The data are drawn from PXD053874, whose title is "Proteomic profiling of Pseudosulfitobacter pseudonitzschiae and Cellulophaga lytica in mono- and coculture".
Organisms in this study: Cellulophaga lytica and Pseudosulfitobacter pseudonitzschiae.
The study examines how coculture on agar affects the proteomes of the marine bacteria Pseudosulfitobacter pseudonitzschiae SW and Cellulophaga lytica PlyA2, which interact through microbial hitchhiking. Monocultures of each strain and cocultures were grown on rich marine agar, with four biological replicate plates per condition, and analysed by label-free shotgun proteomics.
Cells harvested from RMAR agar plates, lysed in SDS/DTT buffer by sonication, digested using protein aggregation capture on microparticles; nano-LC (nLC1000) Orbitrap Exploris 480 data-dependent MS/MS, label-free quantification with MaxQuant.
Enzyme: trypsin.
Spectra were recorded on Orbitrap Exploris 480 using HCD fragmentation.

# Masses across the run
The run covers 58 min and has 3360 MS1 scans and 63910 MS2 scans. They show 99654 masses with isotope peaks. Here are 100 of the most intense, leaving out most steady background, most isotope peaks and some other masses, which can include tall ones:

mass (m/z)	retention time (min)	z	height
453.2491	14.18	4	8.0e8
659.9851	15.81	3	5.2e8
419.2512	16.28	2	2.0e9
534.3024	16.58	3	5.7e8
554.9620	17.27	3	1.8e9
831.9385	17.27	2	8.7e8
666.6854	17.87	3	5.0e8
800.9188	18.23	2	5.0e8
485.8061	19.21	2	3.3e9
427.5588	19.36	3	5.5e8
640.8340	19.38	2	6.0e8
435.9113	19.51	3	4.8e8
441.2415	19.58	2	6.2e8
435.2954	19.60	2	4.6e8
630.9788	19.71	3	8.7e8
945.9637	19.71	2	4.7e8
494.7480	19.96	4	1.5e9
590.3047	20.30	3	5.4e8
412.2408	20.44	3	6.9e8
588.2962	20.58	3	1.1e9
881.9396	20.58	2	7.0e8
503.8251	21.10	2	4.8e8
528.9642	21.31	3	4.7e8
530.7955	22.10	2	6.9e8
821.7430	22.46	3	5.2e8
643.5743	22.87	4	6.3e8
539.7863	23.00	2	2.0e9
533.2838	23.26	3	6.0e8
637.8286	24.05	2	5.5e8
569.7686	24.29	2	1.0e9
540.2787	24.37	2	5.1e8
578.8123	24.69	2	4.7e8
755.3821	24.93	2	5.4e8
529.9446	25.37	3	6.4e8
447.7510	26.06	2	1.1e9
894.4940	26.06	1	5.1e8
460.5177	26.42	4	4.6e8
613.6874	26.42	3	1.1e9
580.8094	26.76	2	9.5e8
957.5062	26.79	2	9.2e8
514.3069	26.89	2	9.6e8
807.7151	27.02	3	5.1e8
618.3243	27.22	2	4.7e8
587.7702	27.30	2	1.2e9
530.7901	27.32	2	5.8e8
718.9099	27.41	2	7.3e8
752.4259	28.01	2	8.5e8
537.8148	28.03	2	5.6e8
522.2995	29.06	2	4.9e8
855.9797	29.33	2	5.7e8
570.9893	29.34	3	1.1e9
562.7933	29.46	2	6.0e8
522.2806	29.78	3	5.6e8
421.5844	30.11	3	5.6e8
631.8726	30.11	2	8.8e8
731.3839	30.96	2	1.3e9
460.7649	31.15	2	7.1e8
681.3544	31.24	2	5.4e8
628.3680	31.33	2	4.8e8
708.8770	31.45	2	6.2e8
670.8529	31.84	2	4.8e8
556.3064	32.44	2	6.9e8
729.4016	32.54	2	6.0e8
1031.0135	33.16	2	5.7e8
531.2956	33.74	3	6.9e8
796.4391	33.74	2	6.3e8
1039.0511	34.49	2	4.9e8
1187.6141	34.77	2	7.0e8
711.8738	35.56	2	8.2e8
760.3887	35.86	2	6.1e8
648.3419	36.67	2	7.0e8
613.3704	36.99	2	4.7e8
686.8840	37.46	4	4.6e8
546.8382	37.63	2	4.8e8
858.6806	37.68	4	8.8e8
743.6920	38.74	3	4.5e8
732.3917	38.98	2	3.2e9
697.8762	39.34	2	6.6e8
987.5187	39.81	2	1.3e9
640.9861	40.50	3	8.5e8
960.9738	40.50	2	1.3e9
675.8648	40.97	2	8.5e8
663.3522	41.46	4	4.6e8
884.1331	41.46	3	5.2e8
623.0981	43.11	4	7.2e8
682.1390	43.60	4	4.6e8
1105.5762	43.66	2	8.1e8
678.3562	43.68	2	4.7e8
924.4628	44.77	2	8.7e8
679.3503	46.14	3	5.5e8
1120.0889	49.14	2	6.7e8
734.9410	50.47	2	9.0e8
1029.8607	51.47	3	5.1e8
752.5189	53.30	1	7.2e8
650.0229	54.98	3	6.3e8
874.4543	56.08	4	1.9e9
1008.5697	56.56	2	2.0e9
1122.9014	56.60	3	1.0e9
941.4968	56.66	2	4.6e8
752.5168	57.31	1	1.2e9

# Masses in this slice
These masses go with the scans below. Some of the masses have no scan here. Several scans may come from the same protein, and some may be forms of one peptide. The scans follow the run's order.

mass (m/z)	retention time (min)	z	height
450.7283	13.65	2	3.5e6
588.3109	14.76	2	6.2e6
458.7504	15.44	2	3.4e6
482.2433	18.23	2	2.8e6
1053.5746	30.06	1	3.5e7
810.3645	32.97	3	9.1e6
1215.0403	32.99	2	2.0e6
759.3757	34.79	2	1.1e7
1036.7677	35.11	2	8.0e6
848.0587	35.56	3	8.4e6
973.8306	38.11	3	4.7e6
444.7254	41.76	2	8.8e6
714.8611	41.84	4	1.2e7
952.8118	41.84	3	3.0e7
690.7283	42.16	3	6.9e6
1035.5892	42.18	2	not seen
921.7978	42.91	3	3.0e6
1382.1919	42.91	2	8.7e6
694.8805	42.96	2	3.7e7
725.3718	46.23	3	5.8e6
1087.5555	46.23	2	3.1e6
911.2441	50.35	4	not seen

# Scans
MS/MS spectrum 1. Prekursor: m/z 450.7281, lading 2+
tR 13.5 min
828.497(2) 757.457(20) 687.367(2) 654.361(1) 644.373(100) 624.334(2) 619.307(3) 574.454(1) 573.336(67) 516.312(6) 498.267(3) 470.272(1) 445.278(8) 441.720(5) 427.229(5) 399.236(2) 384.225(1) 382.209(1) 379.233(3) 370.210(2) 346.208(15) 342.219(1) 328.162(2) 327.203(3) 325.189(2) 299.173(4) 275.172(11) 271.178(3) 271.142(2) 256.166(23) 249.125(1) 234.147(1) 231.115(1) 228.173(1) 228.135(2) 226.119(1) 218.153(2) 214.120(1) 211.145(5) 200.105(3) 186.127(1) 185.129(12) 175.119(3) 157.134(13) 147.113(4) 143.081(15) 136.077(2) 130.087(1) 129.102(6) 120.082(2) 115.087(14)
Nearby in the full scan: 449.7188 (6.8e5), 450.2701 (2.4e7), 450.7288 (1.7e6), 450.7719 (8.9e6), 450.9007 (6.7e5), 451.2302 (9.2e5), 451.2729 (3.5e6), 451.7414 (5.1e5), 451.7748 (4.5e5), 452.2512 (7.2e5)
Best candidate: EFDKFSK
Confidence in the match: 0.90
Assignments: imm F 120.08, y1-H2O 129.10, y1-NH3 130.09, y1 147.11, y2 234.15, a2 249.13, precursor-H2O++ 441.72, y5 624.33
Another precursor seems to contribute: AAIAGAVAGAK/2 at m/z 450.27, with b2 143.08, b3 256.17, y3 275.17, b4 327.20, y4 346.21, b5 384.23, y5 445.28, y6 516.31, y7 573.34, y8 644.37, y9 757.46, y10 828.50

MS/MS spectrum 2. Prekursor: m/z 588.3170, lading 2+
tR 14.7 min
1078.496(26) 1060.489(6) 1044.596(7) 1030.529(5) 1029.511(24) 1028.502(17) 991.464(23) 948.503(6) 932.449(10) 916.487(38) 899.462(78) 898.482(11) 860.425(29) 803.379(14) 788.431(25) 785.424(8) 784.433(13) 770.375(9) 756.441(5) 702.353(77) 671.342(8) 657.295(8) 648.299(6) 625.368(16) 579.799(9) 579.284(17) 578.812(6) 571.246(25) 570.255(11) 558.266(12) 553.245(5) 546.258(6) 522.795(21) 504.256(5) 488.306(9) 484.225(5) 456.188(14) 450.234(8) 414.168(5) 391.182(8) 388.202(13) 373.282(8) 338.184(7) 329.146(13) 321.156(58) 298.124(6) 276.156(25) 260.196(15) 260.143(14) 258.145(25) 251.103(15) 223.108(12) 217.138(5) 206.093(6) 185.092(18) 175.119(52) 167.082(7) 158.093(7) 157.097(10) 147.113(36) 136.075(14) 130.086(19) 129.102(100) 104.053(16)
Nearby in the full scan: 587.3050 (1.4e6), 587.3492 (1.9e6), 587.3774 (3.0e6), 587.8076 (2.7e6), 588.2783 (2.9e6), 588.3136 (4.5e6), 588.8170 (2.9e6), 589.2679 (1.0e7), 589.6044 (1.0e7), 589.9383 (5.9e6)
Best candidate: MKQYHDLLK
Confidence in the match: 0.99
Assignments: imm M 104.05, y1-H2O 129.10, y1-NH3 130.09, imm Y 136.08, y1 147.11, b2 260.14, y2 260.20, y3 373.28, b3 388.20, y7-NH3++ 450.23, y4 488.31, y8++ 522.80, precursor-NH3++ 579.80, y5 625.37, y6 788.43, y7-H2O 898.48, y7-NH3 899.46, y7 916.49, b8 1029.51, y8 1044.60
Another precursor seems to contribute: SAERNLLDEK/2 at m/z 587.81, with y2 276.16, y3 391.18, b5 558.27, b7 784.43, b9 1028.50

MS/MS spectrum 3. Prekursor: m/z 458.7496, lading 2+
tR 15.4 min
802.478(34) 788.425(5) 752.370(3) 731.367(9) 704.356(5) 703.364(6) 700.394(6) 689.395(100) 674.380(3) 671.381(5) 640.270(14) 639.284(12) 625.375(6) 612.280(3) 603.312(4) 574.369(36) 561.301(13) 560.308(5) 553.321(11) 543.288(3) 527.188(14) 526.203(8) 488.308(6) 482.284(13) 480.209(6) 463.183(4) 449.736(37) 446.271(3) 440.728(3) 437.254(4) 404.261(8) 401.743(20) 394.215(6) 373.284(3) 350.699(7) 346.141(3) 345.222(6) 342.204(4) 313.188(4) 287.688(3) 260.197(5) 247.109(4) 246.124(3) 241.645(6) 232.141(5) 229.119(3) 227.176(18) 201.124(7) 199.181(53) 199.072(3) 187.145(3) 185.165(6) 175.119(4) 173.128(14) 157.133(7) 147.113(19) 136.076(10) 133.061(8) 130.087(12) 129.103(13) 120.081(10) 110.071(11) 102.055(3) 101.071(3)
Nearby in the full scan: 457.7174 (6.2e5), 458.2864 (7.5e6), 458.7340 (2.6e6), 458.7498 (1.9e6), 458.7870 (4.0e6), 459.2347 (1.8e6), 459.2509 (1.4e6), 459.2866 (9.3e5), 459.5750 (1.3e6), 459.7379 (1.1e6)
Compared with scan 2, this peptide measures about 259.13 Da lighter. Recurring here: scan 2's y1, y2, y3, y4, y5 and y6.
Best candidate: QYHDLLK
Confidence in the match: 0.99
Assignments: a1 101.07, imm H 110.07, y1-H2O 129.10, y1-NH3 130.09, imm Y 136.08, y1 147.11, y2 260.20, y5++ 313.19, y3 373.28, precursor-H2O++ 449.74, y4 488.31, b4-H2O 526.20, b4-NH3 527.19, y5 625.38, b5-H2O 639.28, b5-NH3 640.27, b6-H2O 752.37, y6 788.43
Another precursor seems to contribute: ILDGITRK/2 at m/z 458.29, with b2 227.18, b3 342.20, y3 404.26, y5 574.37, y6 689.40, y7 802.48

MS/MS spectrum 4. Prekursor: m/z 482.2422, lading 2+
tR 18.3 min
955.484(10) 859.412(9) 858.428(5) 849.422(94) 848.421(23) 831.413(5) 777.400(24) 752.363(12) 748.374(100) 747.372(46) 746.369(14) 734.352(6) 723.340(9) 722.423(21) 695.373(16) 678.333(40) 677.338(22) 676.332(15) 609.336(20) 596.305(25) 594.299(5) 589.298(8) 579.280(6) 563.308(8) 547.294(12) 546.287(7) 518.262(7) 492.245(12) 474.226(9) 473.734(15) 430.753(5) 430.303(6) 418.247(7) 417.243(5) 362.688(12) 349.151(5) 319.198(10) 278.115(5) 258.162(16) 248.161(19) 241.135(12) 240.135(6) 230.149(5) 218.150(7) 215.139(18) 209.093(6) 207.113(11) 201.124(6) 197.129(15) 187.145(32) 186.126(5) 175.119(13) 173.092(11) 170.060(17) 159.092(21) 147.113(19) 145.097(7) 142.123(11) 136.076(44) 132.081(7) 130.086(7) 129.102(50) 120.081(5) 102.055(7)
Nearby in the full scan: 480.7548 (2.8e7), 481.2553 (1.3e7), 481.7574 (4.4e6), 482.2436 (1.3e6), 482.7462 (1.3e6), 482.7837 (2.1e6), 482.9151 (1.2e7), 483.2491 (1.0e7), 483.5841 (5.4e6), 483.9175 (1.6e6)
Best candidate: WVDTDVTK
Confidence in the match: 0.99
Assignments: y1-H2O 129.10, y1-NH3 130.09, y1 147.11, imm W 159.09, y2-H2O 230.15, y2 248.16, a2 258.16, precursor-NH3++ 473.73, y5 563.31, y6 678.33, y7 777.40
Another precursor seems to contribute: AYKEPYVNYATK/3 at m/z 482.91, with y3 319.20, b4 492.25, b5 589.30, y5 596.31, y6 695.37, b6 752.36

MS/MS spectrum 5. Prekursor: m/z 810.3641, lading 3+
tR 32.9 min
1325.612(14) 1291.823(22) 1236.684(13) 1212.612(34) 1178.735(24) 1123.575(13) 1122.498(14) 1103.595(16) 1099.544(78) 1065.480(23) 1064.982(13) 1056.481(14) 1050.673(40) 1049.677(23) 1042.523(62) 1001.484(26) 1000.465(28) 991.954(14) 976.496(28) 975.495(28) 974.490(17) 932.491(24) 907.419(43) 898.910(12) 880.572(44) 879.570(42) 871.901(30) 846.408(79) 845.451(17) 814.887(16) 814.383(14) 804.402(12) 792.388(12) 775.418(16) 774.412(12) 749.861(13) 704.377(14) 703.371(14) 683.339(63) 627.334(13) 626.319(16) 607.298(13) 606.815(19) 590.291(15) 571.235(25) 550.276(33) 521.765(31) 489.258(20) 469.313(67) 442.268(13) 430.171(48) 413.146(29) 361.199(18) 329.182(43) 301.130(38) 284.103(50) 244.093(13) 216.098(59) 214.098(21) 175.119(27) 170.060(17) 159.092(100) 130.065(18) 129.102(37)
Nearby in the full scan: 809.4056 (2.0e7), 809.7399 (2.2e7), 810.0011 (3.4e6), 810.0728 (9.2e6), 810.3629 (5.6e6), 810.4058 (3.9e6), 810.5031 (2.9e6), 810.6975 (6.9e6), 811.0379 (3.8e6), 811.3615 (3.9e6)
Best candidate: WNEWADENGDLGPVYGHQWR
Confidence in the match: 0.99
Assignments: imm W 159.09, y1 175.12, internal NE-CO 216.10, internal NE 244.09, b2-NH3 284.10, b2 301.13, y2 361.20, b3-NH3 413.15, b3 430.17, y3 489.26, y8++ 521.77, y9++ 550.28, y10++ 606.82, y4 626.32, y5 683.34, y13++ 749.86, y14++ 814.38, y14++ 13C 814.89, y6 846.41, y15++ 871.90, y16-NH3++ 898.91, y16++ 907.42, y17-NH3++ 991.95, y17++ 1000.47, y8 1042.52, y18++ 1064.98, y18++ 13C 1065.48, y9 1099.54

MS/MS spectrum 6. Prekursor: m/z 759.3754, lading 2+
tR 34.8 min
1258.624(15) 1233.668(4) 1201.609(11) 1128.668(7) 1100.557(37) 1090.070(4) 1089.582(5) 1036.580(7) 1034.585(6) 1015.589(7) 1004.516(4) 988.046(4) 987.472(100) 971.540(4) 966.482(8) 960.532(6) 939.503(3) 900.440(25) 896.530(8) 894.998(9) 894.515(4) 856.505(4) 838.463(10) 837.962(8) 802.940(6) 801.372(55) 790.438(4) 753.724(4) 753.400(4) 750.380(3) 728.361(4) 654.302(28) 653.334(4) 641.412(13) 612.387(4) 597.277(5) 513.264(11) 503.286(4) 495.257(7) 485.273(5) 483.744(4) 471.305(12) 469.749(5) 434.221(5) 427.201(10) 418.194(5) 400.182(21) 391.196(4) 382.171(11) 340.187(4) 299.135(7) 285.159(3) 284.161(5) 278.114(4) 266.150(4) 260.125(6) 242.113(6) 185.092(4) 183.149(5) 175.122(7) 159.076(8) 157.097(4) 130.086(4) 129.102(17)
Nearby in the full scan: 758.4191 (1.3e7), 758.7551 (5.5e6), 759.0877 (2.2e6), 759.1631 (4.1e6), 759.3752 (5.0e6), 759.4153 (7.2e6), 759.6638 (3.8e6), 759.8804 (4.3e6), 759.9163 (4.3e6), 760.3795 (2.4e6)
Best candidate: TGTGTISVFGYQMR
Confidence in the match: 0.99
Assignments: b2 159.08, y1 175.12, b3-H2O 242.11, b3 260.13, b4-H2O 299.14, internal SVFG 391.20, b5-H2O 400.18, b5 418.19, y3 434.22, b6-H2O 513.26, y4 597.28, y5 654.30, y6 801.37, y7 900.44, y8 987.47, y9 1100.56, y10 1201.61, y11 1258.62

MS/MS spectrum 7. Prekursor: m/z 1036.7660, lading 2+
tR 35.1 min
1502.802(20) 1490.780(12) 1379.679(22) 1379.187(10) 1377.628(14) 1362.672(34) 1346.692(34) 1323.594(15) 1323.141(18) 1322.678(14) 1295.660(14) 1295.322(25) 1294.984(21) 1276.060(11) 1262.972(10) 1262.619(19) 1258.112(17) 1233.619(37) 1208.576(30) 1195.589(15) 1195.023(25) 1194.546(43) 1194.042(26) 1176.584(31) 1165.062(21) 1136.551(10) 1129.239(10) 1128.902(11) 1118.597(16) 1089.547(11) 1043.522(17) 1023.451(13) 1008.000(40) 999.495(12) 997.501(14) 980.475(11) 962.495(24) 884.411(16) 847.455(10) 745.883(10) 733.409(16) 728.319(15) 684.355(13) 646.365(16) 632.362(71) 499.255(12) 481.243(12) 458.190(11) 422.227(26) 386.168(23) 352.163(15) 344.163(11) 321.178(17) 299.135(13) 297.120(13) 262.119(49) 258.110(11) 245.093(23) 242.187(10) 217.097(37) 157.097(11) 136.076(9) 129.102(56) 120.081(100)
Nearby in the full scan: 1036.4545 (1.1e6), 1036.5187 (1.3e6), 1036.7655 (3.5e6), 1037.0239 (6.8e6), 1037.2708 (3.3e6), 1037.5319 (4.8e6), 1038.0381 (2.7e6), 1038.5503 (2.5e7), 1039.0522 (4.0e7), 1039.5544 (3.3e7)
Best candidate: no reliable match

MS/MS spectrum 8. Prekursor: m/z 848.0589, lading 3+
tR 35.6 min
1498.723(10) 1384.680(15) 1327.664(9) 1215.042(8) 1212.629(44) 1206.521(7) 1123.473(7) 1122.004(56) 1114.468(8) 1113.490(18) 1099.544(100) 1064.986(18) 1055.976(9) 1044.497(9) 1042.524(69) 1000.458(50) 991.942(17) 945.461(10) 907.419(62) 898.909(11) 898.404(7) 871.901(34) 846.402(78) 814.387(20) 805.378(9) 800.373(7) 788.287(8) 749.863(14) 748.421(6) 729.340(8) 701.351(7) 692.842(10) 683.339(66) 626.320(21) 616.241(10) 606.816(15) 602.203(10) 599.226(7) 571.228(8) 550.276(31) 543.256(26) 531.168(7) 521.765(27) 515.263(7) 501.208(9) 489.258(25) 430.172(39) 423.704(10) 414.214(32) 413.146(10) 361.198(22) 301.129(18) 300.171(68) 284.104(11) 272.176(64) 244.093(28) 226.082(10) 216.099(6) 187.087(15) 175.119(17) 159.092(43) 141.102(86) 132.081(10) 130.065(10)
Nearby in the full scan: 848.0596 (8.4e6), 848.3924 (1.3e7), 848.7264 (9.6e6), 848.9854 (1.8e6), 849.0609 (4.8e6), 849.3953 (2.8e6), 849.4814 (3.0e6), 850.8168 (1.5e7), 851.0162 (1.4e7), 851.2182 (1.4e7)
Relative to scan 5, the neutral mass is about 113.08 Da heavier. The peaks in common include scan 5's y9++, y10++, y13++, y14++, y15++, y16++, y17++ and y18++. Moved by the same mass: that scan's b2 to 414.21 (b3 here), b3 to 543.26 (b4 here).
Best candidate: IWNEWADENGDLGPVYGHQWR
Confidence in the match: 0.99
Assignments: imm W 159.09, y1 175.12, internal NE-CO 216.10, internal NE-H2O 226.08, internal NE 244.09, a2 272.18, b2 300.17, internal WN 301.13, y2 361.20, b3 414.21, y6++ 423.70, internal WNE 430.17, y3 489.26, internal NEWA 501.21, a4 515.26, y8++ 521.77, b4 543.26, y9++ 550.28, y10++ 606.82, y4 626.32, y5 683.34, y12++ 692.84, b5 729.34, y13++ 749.86, b6 800.37, y14-H2O++ 805.38, y14++ 814.39, y6 846.40, y15++ 871.90, y16-H2O++ 898.40, y16-NH3++ 898.91, y16++ 907.42, y7 945.46, y17-NH3++ 991.94, y17++ 1000.46, y8 1042.52, y18-H2O++ 1055.98, y18++ 1064.99, y9 1099.54, y19-NH3++ 1113.49, y19++ 1122.00, y20-NH3++ 1206.52, y10 1212.63, y20++ 1215.04, y11 1327.66, y12 1384.68, y13 1498.72

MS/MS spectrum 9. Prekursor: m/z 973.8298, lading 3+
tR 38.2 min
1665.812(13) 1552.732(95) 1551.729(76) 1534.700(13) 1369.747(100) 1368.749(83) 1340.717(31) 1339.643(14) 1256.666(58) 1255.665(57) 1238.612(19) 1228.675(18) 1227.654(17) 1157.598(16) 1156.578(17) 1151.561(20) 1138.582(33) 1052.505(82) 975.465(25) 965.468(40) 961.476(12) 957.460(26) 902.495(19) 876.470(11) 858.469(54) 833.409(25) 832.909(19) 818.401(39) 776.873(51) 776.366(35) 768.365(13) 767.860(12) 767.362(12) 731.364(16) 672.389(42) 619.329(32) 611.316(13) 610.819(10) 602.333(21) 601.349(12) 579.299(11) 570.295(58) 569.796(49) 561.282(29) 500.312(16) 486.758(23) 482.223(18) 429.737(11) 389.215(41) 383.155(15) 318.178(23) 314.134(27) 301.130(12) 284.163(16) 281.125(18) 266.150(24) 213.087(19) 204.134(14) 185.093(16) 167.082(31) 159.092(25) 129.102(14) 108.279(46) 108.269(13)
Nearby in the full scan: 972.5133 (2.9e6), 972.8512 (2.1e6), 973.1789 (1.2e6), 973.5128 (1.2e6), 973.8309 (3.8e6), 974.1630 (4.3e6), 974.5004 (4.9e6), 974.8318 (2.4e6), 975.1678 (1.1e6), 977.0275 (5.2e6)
Best candidate: RMLVTAWNPSVLPDTSVSFSENVANGK
Confidence in the match: 0.99
Assignments: y1-H2O 129.10, imm W 159.09, internal PS-H2O 167.08, internal PS 185.09, y2 204.13, internal PD 213.09, internal PSV-H2O 266.15, internal PSV 284.16, internal WN 301.13, internal PDT 314.13, y3 318.18, y4 389.22, b7++ 429.74, b8++ 486.76, b10-H2O++ 569.80, b10-NH3++ 570.30, b5 601.35, y6 602.33, b11-H2O++ 619.33, b6 672.39, y7 731.36, y15-H2O++ 767.36, y15-NH3++ 767.86, y15-NH3++ 13C 768.37, y15++ 776.37, y15++ 13C 776.87, y8 818.40, y16++ 832.91, y16++ 13C 833.41, b7 858.47, y9 965.47, y10 1052.51, b10-H2O 1138.58, y11 1151.56, y12 1238.61, b11 1255.67, b11 13C 1256.67, y13 1339.64, b12 1368.75, b12 13C 1369.75, y15-NH3 1534.70, y15 1551.73, y15 13C 1552.73

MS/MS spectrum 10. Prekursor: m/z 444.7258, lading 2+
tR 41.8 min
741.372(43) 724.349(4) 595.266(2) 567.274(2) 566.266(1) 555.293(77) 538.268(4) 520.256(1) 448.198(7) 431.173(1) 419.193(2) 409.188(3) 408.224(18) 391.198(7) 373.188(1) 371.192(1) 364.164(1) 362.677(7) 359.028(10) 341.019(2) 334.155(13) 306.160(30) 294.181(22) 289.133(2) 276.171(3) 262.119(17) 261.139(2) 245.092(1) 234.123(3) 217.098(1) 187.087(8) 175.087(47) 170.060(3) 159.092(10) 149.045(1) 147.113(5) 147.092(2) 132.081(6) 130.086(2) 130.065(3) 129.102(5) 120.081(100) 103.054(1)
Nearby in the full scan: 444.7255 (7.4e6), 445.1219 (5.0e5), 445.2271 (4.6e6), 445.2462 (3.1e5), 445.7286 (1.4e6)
Best candidate: unidentified

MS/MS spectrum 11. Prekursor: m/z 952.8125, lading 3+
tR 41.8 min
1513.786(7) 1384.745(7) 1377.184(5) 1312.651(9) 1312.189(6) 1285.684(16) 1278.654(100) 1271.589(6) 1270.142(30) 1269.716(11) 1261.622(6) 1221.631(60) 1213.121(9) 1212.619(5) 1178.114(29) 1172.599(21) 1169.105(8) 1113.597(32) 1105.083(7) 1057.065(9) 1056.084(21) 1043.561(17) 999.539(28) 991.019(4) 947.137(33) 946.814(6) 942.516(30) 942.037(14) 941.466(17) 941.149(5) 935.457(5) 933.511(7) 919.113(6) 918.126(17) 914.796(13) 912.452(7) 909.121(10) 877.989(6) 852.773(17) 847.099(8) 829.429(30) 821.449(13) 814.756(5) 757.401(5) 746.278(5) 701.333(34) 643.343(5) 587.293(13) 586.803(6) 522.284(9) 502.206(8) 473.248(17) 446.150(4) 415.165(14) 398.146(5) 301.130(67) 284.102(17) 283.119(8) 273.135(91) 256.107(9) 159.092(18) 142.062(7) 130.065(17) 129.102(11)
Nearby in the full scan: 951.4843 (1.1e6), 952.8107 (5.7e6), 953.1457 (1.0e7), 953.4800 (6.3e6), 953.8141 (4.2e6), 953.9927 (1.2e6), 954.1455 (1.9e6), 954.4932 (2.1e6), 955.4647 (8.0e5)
Best candidate: NWNSEDIDQIKEVIETLKNNPNSR
Confidence in the match: 0.99
Assignments: imm W 159.09, a2 273.14, b2-H2O 283.12, b2-NH3 284.10, b2 301.13, b3-NH3 398.15, b3 415.17, internal NSED 446.15, y4 473.25, b4 502.21, y9++ 522.28, y10++ 586.80, y5 587.29, y11++ 643.34, y6 701.33, b6 746.28, y13++ 757.40, y21+++ 814.76, y14++ 821.45, y7 829.43, y22+++ 852.77, y15++ 877.99, y23+++ 914.80, y16-NH3++ 933.51, y16++ 942.04, y8 942.52, precursor-H2O+++ 946.81, precursor-NH3+++ 947.14, y17-NH3++ 991.02, y17++ 999.54, y9 1043.56, y18++ 1056.08, y19-NH3++ 1105.08, y19++ 1113.60, y20-H2O++ 1169.11, y10 1172.60, y20++ 1178.11, y21-H2O++ 1212.62, y21-NH3++ 1213.12, y21++ 1221.63, y22-NH3++ 1270.14, y22++ 1278.65, y11 1285.68, y12 1384.75, y13 1513.79

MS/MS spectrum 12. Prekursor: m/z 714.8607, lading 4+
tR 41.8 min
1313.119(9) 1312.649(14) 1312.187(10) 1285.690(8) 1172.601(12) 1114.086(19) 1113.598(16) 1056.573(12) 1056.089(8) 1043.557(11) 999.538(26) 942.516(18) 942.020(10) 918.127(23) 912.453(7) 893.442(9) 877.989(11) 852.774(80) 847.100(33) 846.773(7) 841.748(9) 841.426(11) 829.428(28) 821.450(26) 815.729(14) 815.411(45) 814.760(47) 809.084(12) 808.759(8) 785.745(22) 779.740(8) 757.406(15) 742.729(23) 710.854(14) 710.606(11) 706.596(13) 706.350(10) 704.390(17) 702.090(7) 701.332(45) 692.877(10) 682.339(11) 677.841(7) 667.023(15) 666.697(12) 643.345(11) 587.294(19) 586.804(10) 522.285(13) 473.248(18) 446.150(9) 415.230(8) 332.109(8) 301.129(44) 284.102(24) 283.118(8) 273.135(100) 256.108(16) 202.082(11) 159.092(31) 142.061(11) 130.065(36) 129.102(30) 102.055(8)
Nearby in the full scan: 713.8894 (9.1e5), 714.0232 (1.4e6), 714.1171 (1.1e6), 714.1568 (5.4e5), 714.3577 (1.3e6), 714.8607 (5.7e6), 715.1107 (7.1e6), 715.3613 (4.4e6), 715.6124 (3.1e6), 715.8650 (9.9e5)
The same neutral mass as scan 11, in a different charge state and at about the same time. The peaks in common include that scan's y14++, y15++, y16++, y17++, y18++, y19++, y21+++ and y22+++.
Best candidate: NWNSEDIDQIKEVIETLKNNPNSR
Confidence in the match: 0.99
Assignments: imm E 102.06, imm W 159.09, internal NS 202.08, a2 273.14, b2-H2O 283.12, b2-NH3 284.10, b2 301.13, internal SED 332.11, internal NSED 446.15, y4 473.25, y9++ 522.29, y10++ 586.80, y5 587.29, y11++ 643.35, y17+++ 666.70, y12++ 692.88, y6 701.33, y18+++ 704.39, precursor-NH3++++ 710.61, precursor-NH3++++ 13C 710.85, y19+++ 742.73, y13++ 757.41, y20+++ 785.75, y21+++ 814.76, y14++ 821.45, y7 829.43, y22+++ 852.77, y15++ 877.99, y16++ 942.02, y8 942.52, y17++ 999.54, y9 1043.56, y18++ 1056.09, y19++ 1113.60, y10 1172.60, y11 1285.69

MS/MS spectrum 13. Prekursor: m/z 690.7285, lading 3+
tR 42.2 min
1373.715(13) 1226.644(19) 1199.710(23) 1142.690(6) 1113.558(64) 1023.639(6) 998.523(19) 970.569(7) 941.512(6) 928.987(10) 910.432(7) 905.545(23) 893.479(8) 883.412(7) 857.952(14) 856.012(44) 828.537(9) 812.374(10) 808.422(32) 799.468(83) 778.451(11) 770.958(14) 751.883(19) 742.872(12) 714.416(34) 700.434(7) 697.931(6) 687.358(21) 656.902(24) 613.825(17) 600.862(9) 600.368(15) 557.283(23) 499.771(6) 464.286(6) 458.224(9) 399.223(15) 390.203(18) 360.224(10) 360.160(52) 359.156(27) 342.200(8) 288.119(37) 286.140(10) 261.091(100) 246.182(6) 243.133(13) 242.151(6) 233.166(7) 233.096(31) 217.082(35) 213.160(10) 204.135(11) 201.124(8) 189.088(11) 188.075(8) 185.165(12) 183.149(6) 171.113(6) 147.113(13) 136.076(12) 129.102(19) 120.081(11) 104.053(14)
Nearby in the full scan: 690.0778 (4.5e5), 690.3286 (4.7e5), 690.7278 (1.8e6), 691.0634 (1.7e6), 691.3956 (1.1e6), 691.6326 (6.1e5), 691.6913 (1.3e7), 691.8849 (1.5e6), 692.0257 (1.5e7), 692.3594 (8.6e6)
Best candidate: MEVLGIDIGGSGIKGALVNVK
Confidence in the match: 0.99
Assignments: imm M 104.05, y1-H2O 129.10, y1 147.11, internal LG 171.11, internal VL-CO 185.17, internal VL 213.16, a2 233.10, internal GAL 242.15, y2 246.18, b2 261.09, internal GID 286.14, internal EVL 342.20, b3 360.16, y3 360.22, internal EVLG 399.22, y14++ 656.90, y7 700.43, y15++ 714.42, y16++ 770.96, y17++ 799.47, y8 828.54, y18++ 856.01, y19++ 905.55, y12 1142.69, y13 1199.71

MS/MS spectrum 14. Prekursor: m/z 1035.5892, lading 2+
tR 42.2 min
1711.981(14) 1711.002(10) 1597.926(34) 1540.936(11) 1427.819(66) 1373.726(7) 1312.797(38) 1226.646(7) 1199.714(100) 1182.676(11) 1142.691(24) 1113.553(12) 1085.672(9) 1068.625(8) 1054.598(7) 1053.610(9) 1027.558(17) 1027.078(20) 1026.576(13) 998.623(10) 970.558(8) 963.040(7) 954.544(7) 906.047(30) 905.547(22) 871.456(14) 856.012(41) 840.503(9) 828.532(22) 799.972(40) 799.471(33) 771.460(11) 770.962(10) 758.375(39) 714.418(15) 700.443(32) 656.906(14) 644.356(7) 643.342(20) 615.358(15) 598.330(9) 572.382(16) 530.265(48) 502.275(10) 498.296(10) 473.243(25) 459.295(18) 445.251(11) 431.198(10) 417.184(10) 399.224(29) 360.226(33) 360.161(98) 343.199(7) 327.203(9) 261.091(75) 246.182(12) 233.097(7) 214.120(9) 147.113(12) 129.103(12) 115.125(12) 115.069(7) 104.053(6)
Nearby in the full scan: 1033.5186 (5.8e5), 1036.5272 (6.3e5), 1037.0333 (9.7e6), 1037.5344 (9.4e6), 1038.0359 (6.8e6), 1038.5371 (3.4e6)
The same neutral mass as scan 13, in a different charge state and at about the same time. Recurring here: that scan's y12, y13, y14++, y15++, y16++, y17++, y18++ and y19++.
Best candidate: MEVLGIDIGGSGIKGALVNVK
Confidence in the match: 0.99
Assignments: imm M 104.05, y1-H2O 129.10, y1 147.11, internal VN 214.12, a2 233.10, y2 246.18, b2 261.09, internal LVN 327.20, y3-NH3 343.20, b3 360.16, y3 360.23, internal EVLG 399.22, a4 445.25, y4 459.30, b4 473.24, b5 530.27, y5 572.38, a6 615.36, b6 643.34, y14++ 656.91, y7 700.44, y15++ 714.42, b7 758.38, y16++ 770.96, y16++ 13C 771.46, y17++ 799.47, y17++ 13C 799.97, y8 828.53, y18++ 856.01, b8 871.46, y19++ 905.55, y19++ 13C 906.05, y10 998.62, precursor-H2O++ 1026.58, precursor-NH3++ 1027.08, y11-NH3 1068.63, y11 1085.67, y12 1142.69, y13-NH3 1182.68, y13 1199.71, y14 1312.80, y15 1427.82, y16 1540.94, y17 1597.93, y18 1711.00

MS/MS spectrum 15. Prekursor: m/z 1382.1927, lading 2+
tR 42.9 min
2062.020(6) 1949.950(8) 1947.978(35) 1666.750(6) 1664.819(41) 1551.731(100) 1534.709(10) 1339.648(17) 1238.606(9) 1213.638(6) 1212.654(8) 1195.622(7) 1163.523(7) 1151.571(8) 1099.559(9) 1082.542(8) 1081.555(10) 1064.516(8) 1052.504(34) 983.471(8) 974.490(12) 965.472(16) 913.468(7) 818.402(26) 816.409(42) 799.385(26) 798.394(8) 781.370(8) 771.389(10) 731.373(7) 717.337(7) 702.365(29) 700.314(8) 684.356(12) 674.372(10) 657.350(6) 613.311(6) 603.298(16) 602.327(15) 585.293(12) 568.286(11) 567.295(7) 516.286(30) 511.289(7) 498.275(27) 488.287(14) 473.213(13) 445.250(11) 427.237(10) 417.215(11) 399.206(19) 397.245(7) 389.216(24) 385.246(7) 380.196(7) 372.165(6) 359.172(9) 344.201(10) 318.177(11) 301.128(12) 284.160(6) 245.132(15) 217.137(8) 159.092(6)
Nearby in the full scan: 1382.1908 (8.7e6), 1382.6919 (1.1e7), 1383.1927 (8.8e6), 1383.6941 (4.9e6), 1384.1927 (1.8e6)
Compared with scan 9, the neutral mass is about 156.10 Da lighter. Recurring here: scan 9's y7, y8, y9, y10, y11, y12, y13 and y15. Moved by the same mass: scan 9's b5 to 445.25 (b4 here), b6 to 516.29 (b5 here), b7 to 702.37 (b6 here), b11 to 1099.56 (b10 here), b12 to 1212.65 (b11 here).
Best candidate: MLVTAWNPSVLPDTSVSFSENVANGK
Confidence in the match: 0.99
Assignments: imm W 159.09, a2 217.14, b2 245.13, internal PSV 284.16, internal WN 301.13, y3 318.18, b3 344.20, internal TAW 359.17, internal AWN 372.17, internal LVTA 385.25, y4 389.22, internal PSVL 397.25, b4-H2O 427.24, b4 445.25, internal TAWN 473.21, y5 488.29, b5-H2O 498.28, b5 516.29, y6 602.33, a6 674.37, b6-H2O 684.36, b6 702.37, y7 731.37, b7-H2O 798.39, b7-NH3 799.39, b7 816.41, y8 818.40, b8 913.47, y9 965.47, y19++ 974.49, b9-NH3 983.47, y10 1052.50, b10-H2O 1081.56, b10-NH3 1082.54, b10 1099.56, y11 1151.57, b11-NH3 1195.62, b11 1212.65, y12 1238.61, y13 1339.65, y15-NH3 1534.71, y15 1551.73, y16 1664.82, y19 1947.98, y20 2062.02

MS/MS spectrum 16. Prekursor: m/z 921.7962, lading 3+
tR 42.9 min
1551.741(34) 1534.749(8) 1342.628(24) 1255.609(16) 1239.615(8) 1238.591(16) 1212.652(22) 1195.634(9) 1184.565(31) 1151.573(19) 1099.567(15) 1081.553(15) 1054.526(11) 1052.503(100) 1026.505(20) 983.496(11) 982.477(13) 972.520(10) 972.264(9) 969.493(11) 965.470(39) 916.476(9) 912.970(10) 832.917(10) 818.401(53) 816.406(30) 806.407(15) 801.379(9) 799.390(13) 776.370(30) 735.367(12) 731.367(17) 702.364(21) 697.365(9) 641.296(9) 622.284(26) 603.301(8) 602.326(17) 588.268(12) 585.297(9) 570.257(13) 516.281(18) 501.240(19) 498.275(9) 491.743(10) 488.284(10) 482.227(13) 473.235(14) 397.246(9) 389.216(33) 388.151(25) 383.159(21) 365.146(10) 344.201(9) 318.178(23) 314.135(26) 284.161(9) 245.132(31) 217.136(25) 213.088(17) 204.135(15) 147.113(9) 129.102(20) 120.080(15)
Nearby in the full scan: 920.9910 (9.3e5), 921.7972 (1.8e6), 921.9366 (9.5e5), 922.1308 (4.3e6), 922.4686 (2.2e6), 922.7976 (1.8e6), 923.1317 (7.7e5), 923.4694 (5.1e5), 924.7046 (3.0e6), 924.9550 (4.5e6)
Same neutral mass as scan 15, at another charge and at about the same time. The peaks in common include scan 15's y6, y7, y8, y9, y10, y11, y12 and y15.
Best candidate: MLVTAWNPSVLPDTSVSFSENVANGK
Confidence in the match: 0.99
Assignments: imm F 120.08, y1-H2O 129.10, y1 147.11, y2 204.14, internal PD 213.09, a2 217.14, b2 245.13, internal PSV 284.16, internal PDT 314.14, y3 318.18, b3 344.20, y4 389.22, internal PSVL 397.25, y5 488.28, b5-H2O 498.28, b5 516.28, y6-NH3 585.30, y6 602.33, b6 702.36, y7 731.37, y15++ 776.37, b7-NH3 799.39, y8-NH3 801.38, b7 816.41, y8 818.40, y16++ 832.92, y9 965.47, b9-H2O 982.48, y10 1052.50, b10-H2O 1081.55, b10 1099.57, y11 1151.57, b11-NH3 1195.63, b11 1212.65, y12 1238.59, y15 1551.74

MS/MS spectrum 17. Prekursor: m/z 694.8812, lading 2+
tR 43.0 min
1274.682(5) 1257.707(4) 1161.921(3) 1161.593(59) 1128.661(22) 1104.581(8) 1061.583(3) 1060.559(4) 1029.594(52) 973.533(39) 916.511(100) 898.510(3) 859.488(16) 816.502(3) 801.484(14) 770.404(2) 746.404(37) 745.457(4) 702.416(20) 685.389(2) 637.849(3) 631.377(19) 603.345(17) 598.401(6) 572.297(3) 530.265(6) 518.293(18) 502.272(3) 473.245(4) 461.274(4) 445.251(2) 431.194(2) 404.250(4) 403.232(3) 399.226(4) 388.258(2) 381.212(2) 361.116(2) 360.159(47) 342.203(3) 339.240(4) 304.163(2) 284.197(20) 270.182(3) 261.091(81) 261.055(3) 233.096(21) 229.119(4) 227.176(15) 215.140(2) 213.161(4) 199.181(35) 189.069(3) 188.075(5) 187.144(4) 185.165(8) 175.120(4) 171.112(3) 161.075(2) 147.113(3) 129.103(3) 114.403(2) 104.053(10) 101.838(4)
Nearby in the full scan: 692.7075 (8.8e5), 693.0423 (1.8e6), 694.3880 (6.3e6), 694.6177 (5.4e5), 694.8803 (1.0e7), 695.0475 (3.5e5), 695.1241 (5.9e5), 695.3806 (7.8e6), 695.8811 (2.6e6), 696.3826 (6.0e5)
Relative to scan 13, this peptide measures about 681.42 Da lighter. The peaks in common include scan 13's b2, b3 and y1. Shifted by that mass: that scan's y12 to 461.27 (y5 here), y13 to 518.29 (y6 here).
Best candidate: MEVLGIDIGGSGIK
Confidence in the match: 0.99
Assignments: imm M 104.05, y1-H2O 129.10, y1 147.11, internal LG 171.11, internal VL-CO 185.17, internal VL 213.16, internal EV 229.12, a2 233.10, b2 261.09, internal VLG 270.18, internal EVL 342.20, b3 360.16, internal EVLG 399.23, y4 404.25, a4 445.25, y5 461.27, b4 473.25, a5 502.27, y6 518.29, b5 530.27, y7 631.38, y8 746.40, y9 859.49, y10 916.51, y11 1029.59, y12 1128.66, y13 1257.71
Another precursor seems to contribute: ILGMGDVVSLVER/2 at m/z 694.39, with y1 175.12, b2 227.18, b3 284.20, y2 304.16, y3 403.23, y5 603.35, y6 702.42, y7 801.48, y9 973.53, y11 1161.59, y12 1274.68

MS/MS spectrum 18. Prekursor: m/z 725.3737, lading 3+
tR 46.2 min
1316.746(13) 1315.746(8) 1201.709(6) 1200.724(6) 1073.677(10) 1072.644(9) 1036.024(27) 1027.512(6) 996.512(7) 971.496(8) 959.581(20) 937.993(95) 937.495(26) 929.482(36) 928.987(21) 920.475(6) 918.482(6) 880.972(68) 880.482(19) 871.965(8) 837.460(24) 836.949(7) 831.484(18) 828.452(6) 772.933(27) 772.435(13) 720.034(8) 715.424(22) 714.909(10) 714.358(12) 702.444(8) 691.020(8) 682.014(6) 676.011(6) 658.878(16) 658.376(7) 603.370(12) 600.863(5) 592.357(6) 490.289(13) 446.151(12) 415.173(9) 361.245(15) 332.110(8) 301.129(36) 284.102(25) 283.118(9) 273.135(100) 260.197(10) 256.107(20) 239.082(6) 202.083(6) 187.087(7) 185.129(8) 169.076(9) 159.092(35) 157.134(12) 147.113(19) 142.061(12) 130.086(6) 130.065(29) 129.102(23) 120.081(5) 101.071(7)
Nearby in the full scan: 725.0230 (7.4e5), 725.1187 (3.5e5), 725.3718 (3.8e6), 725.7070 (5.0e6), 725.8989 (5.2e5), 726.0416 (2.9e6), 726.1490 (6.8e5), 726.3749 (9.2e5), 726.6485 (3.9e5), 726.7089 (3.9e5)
Against scan 12, this peptide measures about 682.31 Da lighter. Recurring here: scan 12's b2. Shifted by that mass: scan 12's y7 to 147.11 (y1 here), y8 to 260.20 (y2 here), y9 to 361.25 (y3 here), y10 to 490.29 (y4 here), y11 to 603.37 (y5 here).
Best candidate: NWNSEDIDQIKEVIETLK
Confidence in the match: 0.99
Assignments: imm Q 101.07, y1-H2O 129.10, y1-NH3 130.09, y1 147.11, imm W 159.09, internal NS 202.08, y2 260.20, a2 273.14, b2-H2O 283.12, b2-NH3 284.10, b2 301.13, internal SED 332.11, y3 361.25, b3 415.17, internal NSED 446.15, y4 490.29, y10-NH3++ 592.36, y10++ 600.86, y5 603.37, y11++ 658.38, y6 702.44, y12++ 714.91, y13++ 772.44, y14-NH3++ 828.45, y7 831.48, y14++ 836.95, y15-NH3++ 871.97, y15++ 880.48, y16-NH3++ 928.99, y16-NH3++ 13C 929.48, y16++ 937.50, y8 959.58, y10 1200.72, y11 1315.75, y11 13C 1316.75

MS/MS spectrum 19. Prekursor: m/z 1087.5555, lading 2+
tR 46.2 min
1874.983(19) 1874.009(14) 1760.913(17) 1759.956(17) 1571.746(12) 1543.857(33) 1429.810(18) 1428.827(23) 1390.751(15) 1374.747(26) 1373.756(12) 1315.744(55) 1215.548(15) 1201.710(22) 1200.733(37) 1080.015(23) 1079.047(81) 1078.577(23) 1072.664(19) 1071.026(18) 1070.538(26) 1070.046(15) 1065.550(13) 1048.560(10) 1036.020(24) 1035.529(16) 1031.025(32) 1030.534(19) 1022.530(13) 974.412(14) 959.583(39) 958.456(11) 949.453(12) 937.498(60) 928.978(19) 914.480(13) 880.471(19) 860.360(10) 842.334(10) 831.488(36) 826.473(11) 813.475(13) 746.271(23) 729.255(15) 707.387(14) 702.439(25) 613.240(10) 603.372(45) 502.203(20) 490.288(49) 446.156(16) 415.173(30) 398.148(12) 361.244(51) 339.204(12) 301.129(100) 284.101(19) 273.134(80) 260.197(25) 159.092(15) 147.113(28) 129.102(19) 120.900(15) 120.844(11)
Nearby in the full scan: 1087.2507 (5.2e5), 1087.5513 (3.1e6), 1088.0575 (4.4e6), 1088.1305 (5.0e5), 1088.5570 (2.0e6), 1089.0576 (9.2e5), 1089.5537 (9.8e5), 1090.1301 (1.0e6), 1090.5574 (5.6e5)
Same neutral mass as scan 18, in a different charge state and at about the same time. The peaks in common include that scan's y5, y6, y7, y8, y10, y11, y15++ and y16++.
Best candidate: NWNSEDIDQIKEVIETLK
Confidence in the match: 0.99
Assignments: y1-H2O 129.10, y1 147.11, imm W 159.09, y2 260.20, a2 273.13, b2-NH3 284.10, b2 301.13, y3 361.24, b3-NH3 398.15, b3 415.17, internal NSED 446.16, y4 490.29, b4 502.20, y5 603.37, b5-H2O 613.24, y6 702.44, b6-NH3 729.26, b6 746.27, y7-H2O 813.48, y7 831.49, b7-NH3 842.33, y15++ 880.47, y16-NH3++ 928.98, y16++ 937.50, b16-NH3++ 949.45, y8 959.58, y17++ 1030.53, y9 1072.66, precursor-NH3++ 1079.05, y10 1200.73, b10 1215.55, y11 1315.74, y12 1428.83, y13 1543.86, b13 1571.75, y15 1759.96, y16 1874.01

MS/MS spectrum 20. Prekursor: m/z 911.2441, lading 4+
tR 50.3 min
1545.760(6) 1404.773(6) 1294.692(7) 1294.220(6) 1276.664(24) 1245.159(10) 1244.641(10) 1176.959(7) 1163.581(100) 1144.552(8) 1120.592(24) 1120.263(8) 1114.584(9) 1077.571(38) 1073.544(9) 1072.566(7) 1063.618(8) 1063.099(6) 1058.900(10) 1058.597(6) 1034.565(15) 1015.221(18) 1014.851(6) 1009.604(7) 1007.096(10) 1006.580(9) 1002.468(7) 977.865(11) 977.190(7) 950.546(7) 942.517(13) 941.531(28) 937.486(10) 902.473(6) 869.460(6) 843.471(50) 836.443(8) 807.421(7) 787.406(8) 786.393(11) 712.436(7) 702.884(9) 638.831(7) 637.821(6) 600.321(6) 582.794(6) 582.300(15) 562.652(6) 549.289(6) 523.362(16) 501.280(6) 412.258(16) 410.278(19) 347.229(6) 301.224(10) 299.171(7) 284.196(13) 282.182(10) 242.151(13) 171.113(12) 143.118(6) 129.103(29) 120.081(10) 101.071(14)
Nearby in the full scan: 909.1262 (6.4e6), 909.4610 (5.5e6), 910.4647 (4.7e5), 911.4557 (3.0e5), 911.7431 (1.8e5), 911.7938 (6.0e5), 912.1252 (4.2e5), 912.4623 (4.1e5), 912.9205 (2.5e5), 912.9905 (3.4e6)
Best candidate: unassigned

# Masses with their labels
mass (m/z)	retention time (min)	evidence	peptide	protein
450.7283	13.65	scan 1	EFDKFSK	Polyphosphate--glucose phosphotransferase (F0RGA1)
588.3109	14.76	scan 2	MKQYHDLLK	thyA
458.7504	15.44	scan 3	QYHDLLK	thyA
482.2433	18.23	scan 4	WVDTDVTK	Polyphosphate--glucose phosphotransferase (F0RGA1)
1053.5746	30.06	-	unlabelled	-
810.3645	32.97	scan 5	WNEWADENGDLGPVYGHQWR	thyA
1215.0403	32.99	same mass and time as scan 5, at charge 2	WNEWADENGDLGPVYGHQWR	thyA
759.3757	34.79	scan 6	TGTGTISVFGYQMR	thyA
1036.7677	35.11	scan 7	unlabelled	-
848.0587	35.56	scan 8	IWNEWADENGDLGPVYGHQWR	thyA
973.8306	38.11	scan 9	RMLVTAWNPSVLPDTSVSFSENVANGK	thyA
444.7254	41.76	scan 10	unlabelled	-
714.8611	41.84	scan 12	NWNSEDIDQIKEVIETLKNNPNSR	thyA
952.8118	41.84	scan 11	NWNSEDIDQIKEVIETLKNNPNSR	thyA
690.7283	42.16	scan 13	MEVLGIDIGGSGIKGALVNVK	Polyphosphate--glucose phosphotransferase (F0RGA1)
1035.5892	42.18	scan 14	MEVLGIDIGGSGIKGALVNVK	Polyphosphate--glucose phosphotransferase (F0RGA1)
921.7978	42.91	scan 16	MLVTAWNPSVLPDTSVSFSENVANGK	thyA
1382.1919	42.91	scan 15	MLVTAWNPSVLPDTSVSFSENVANGK	thyA
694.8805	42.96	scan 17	MEVLGIDIGGSGIK	Polyphosphate--glucose phosphotransferase (F0RGA1)
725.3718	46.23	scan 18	NWNSEDIDQIKEVIETLK	thyA
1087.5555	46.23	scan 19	NWNSEDIDQIKEVIETLK	thyA
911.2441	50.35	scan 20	unlabelled	-

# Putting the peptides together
- Scans 1, 4, 13, 14 and 17: 4 peptides of Polyphosphate--glucose phosphotransferase (Celly_2272, F0RGA1). These scans cover residues 1-21, 83-90 and 210-216 of its 253 residues.
- Scans 2, 3, 5, 6, 8, 9, 11, 12, 15, 16, 18 and 19: 9 peptides of Thymidylate synthase (thyA, F0RD72). These scans cover residues 1-9, 22-35 and 79-150 of its 274 residues.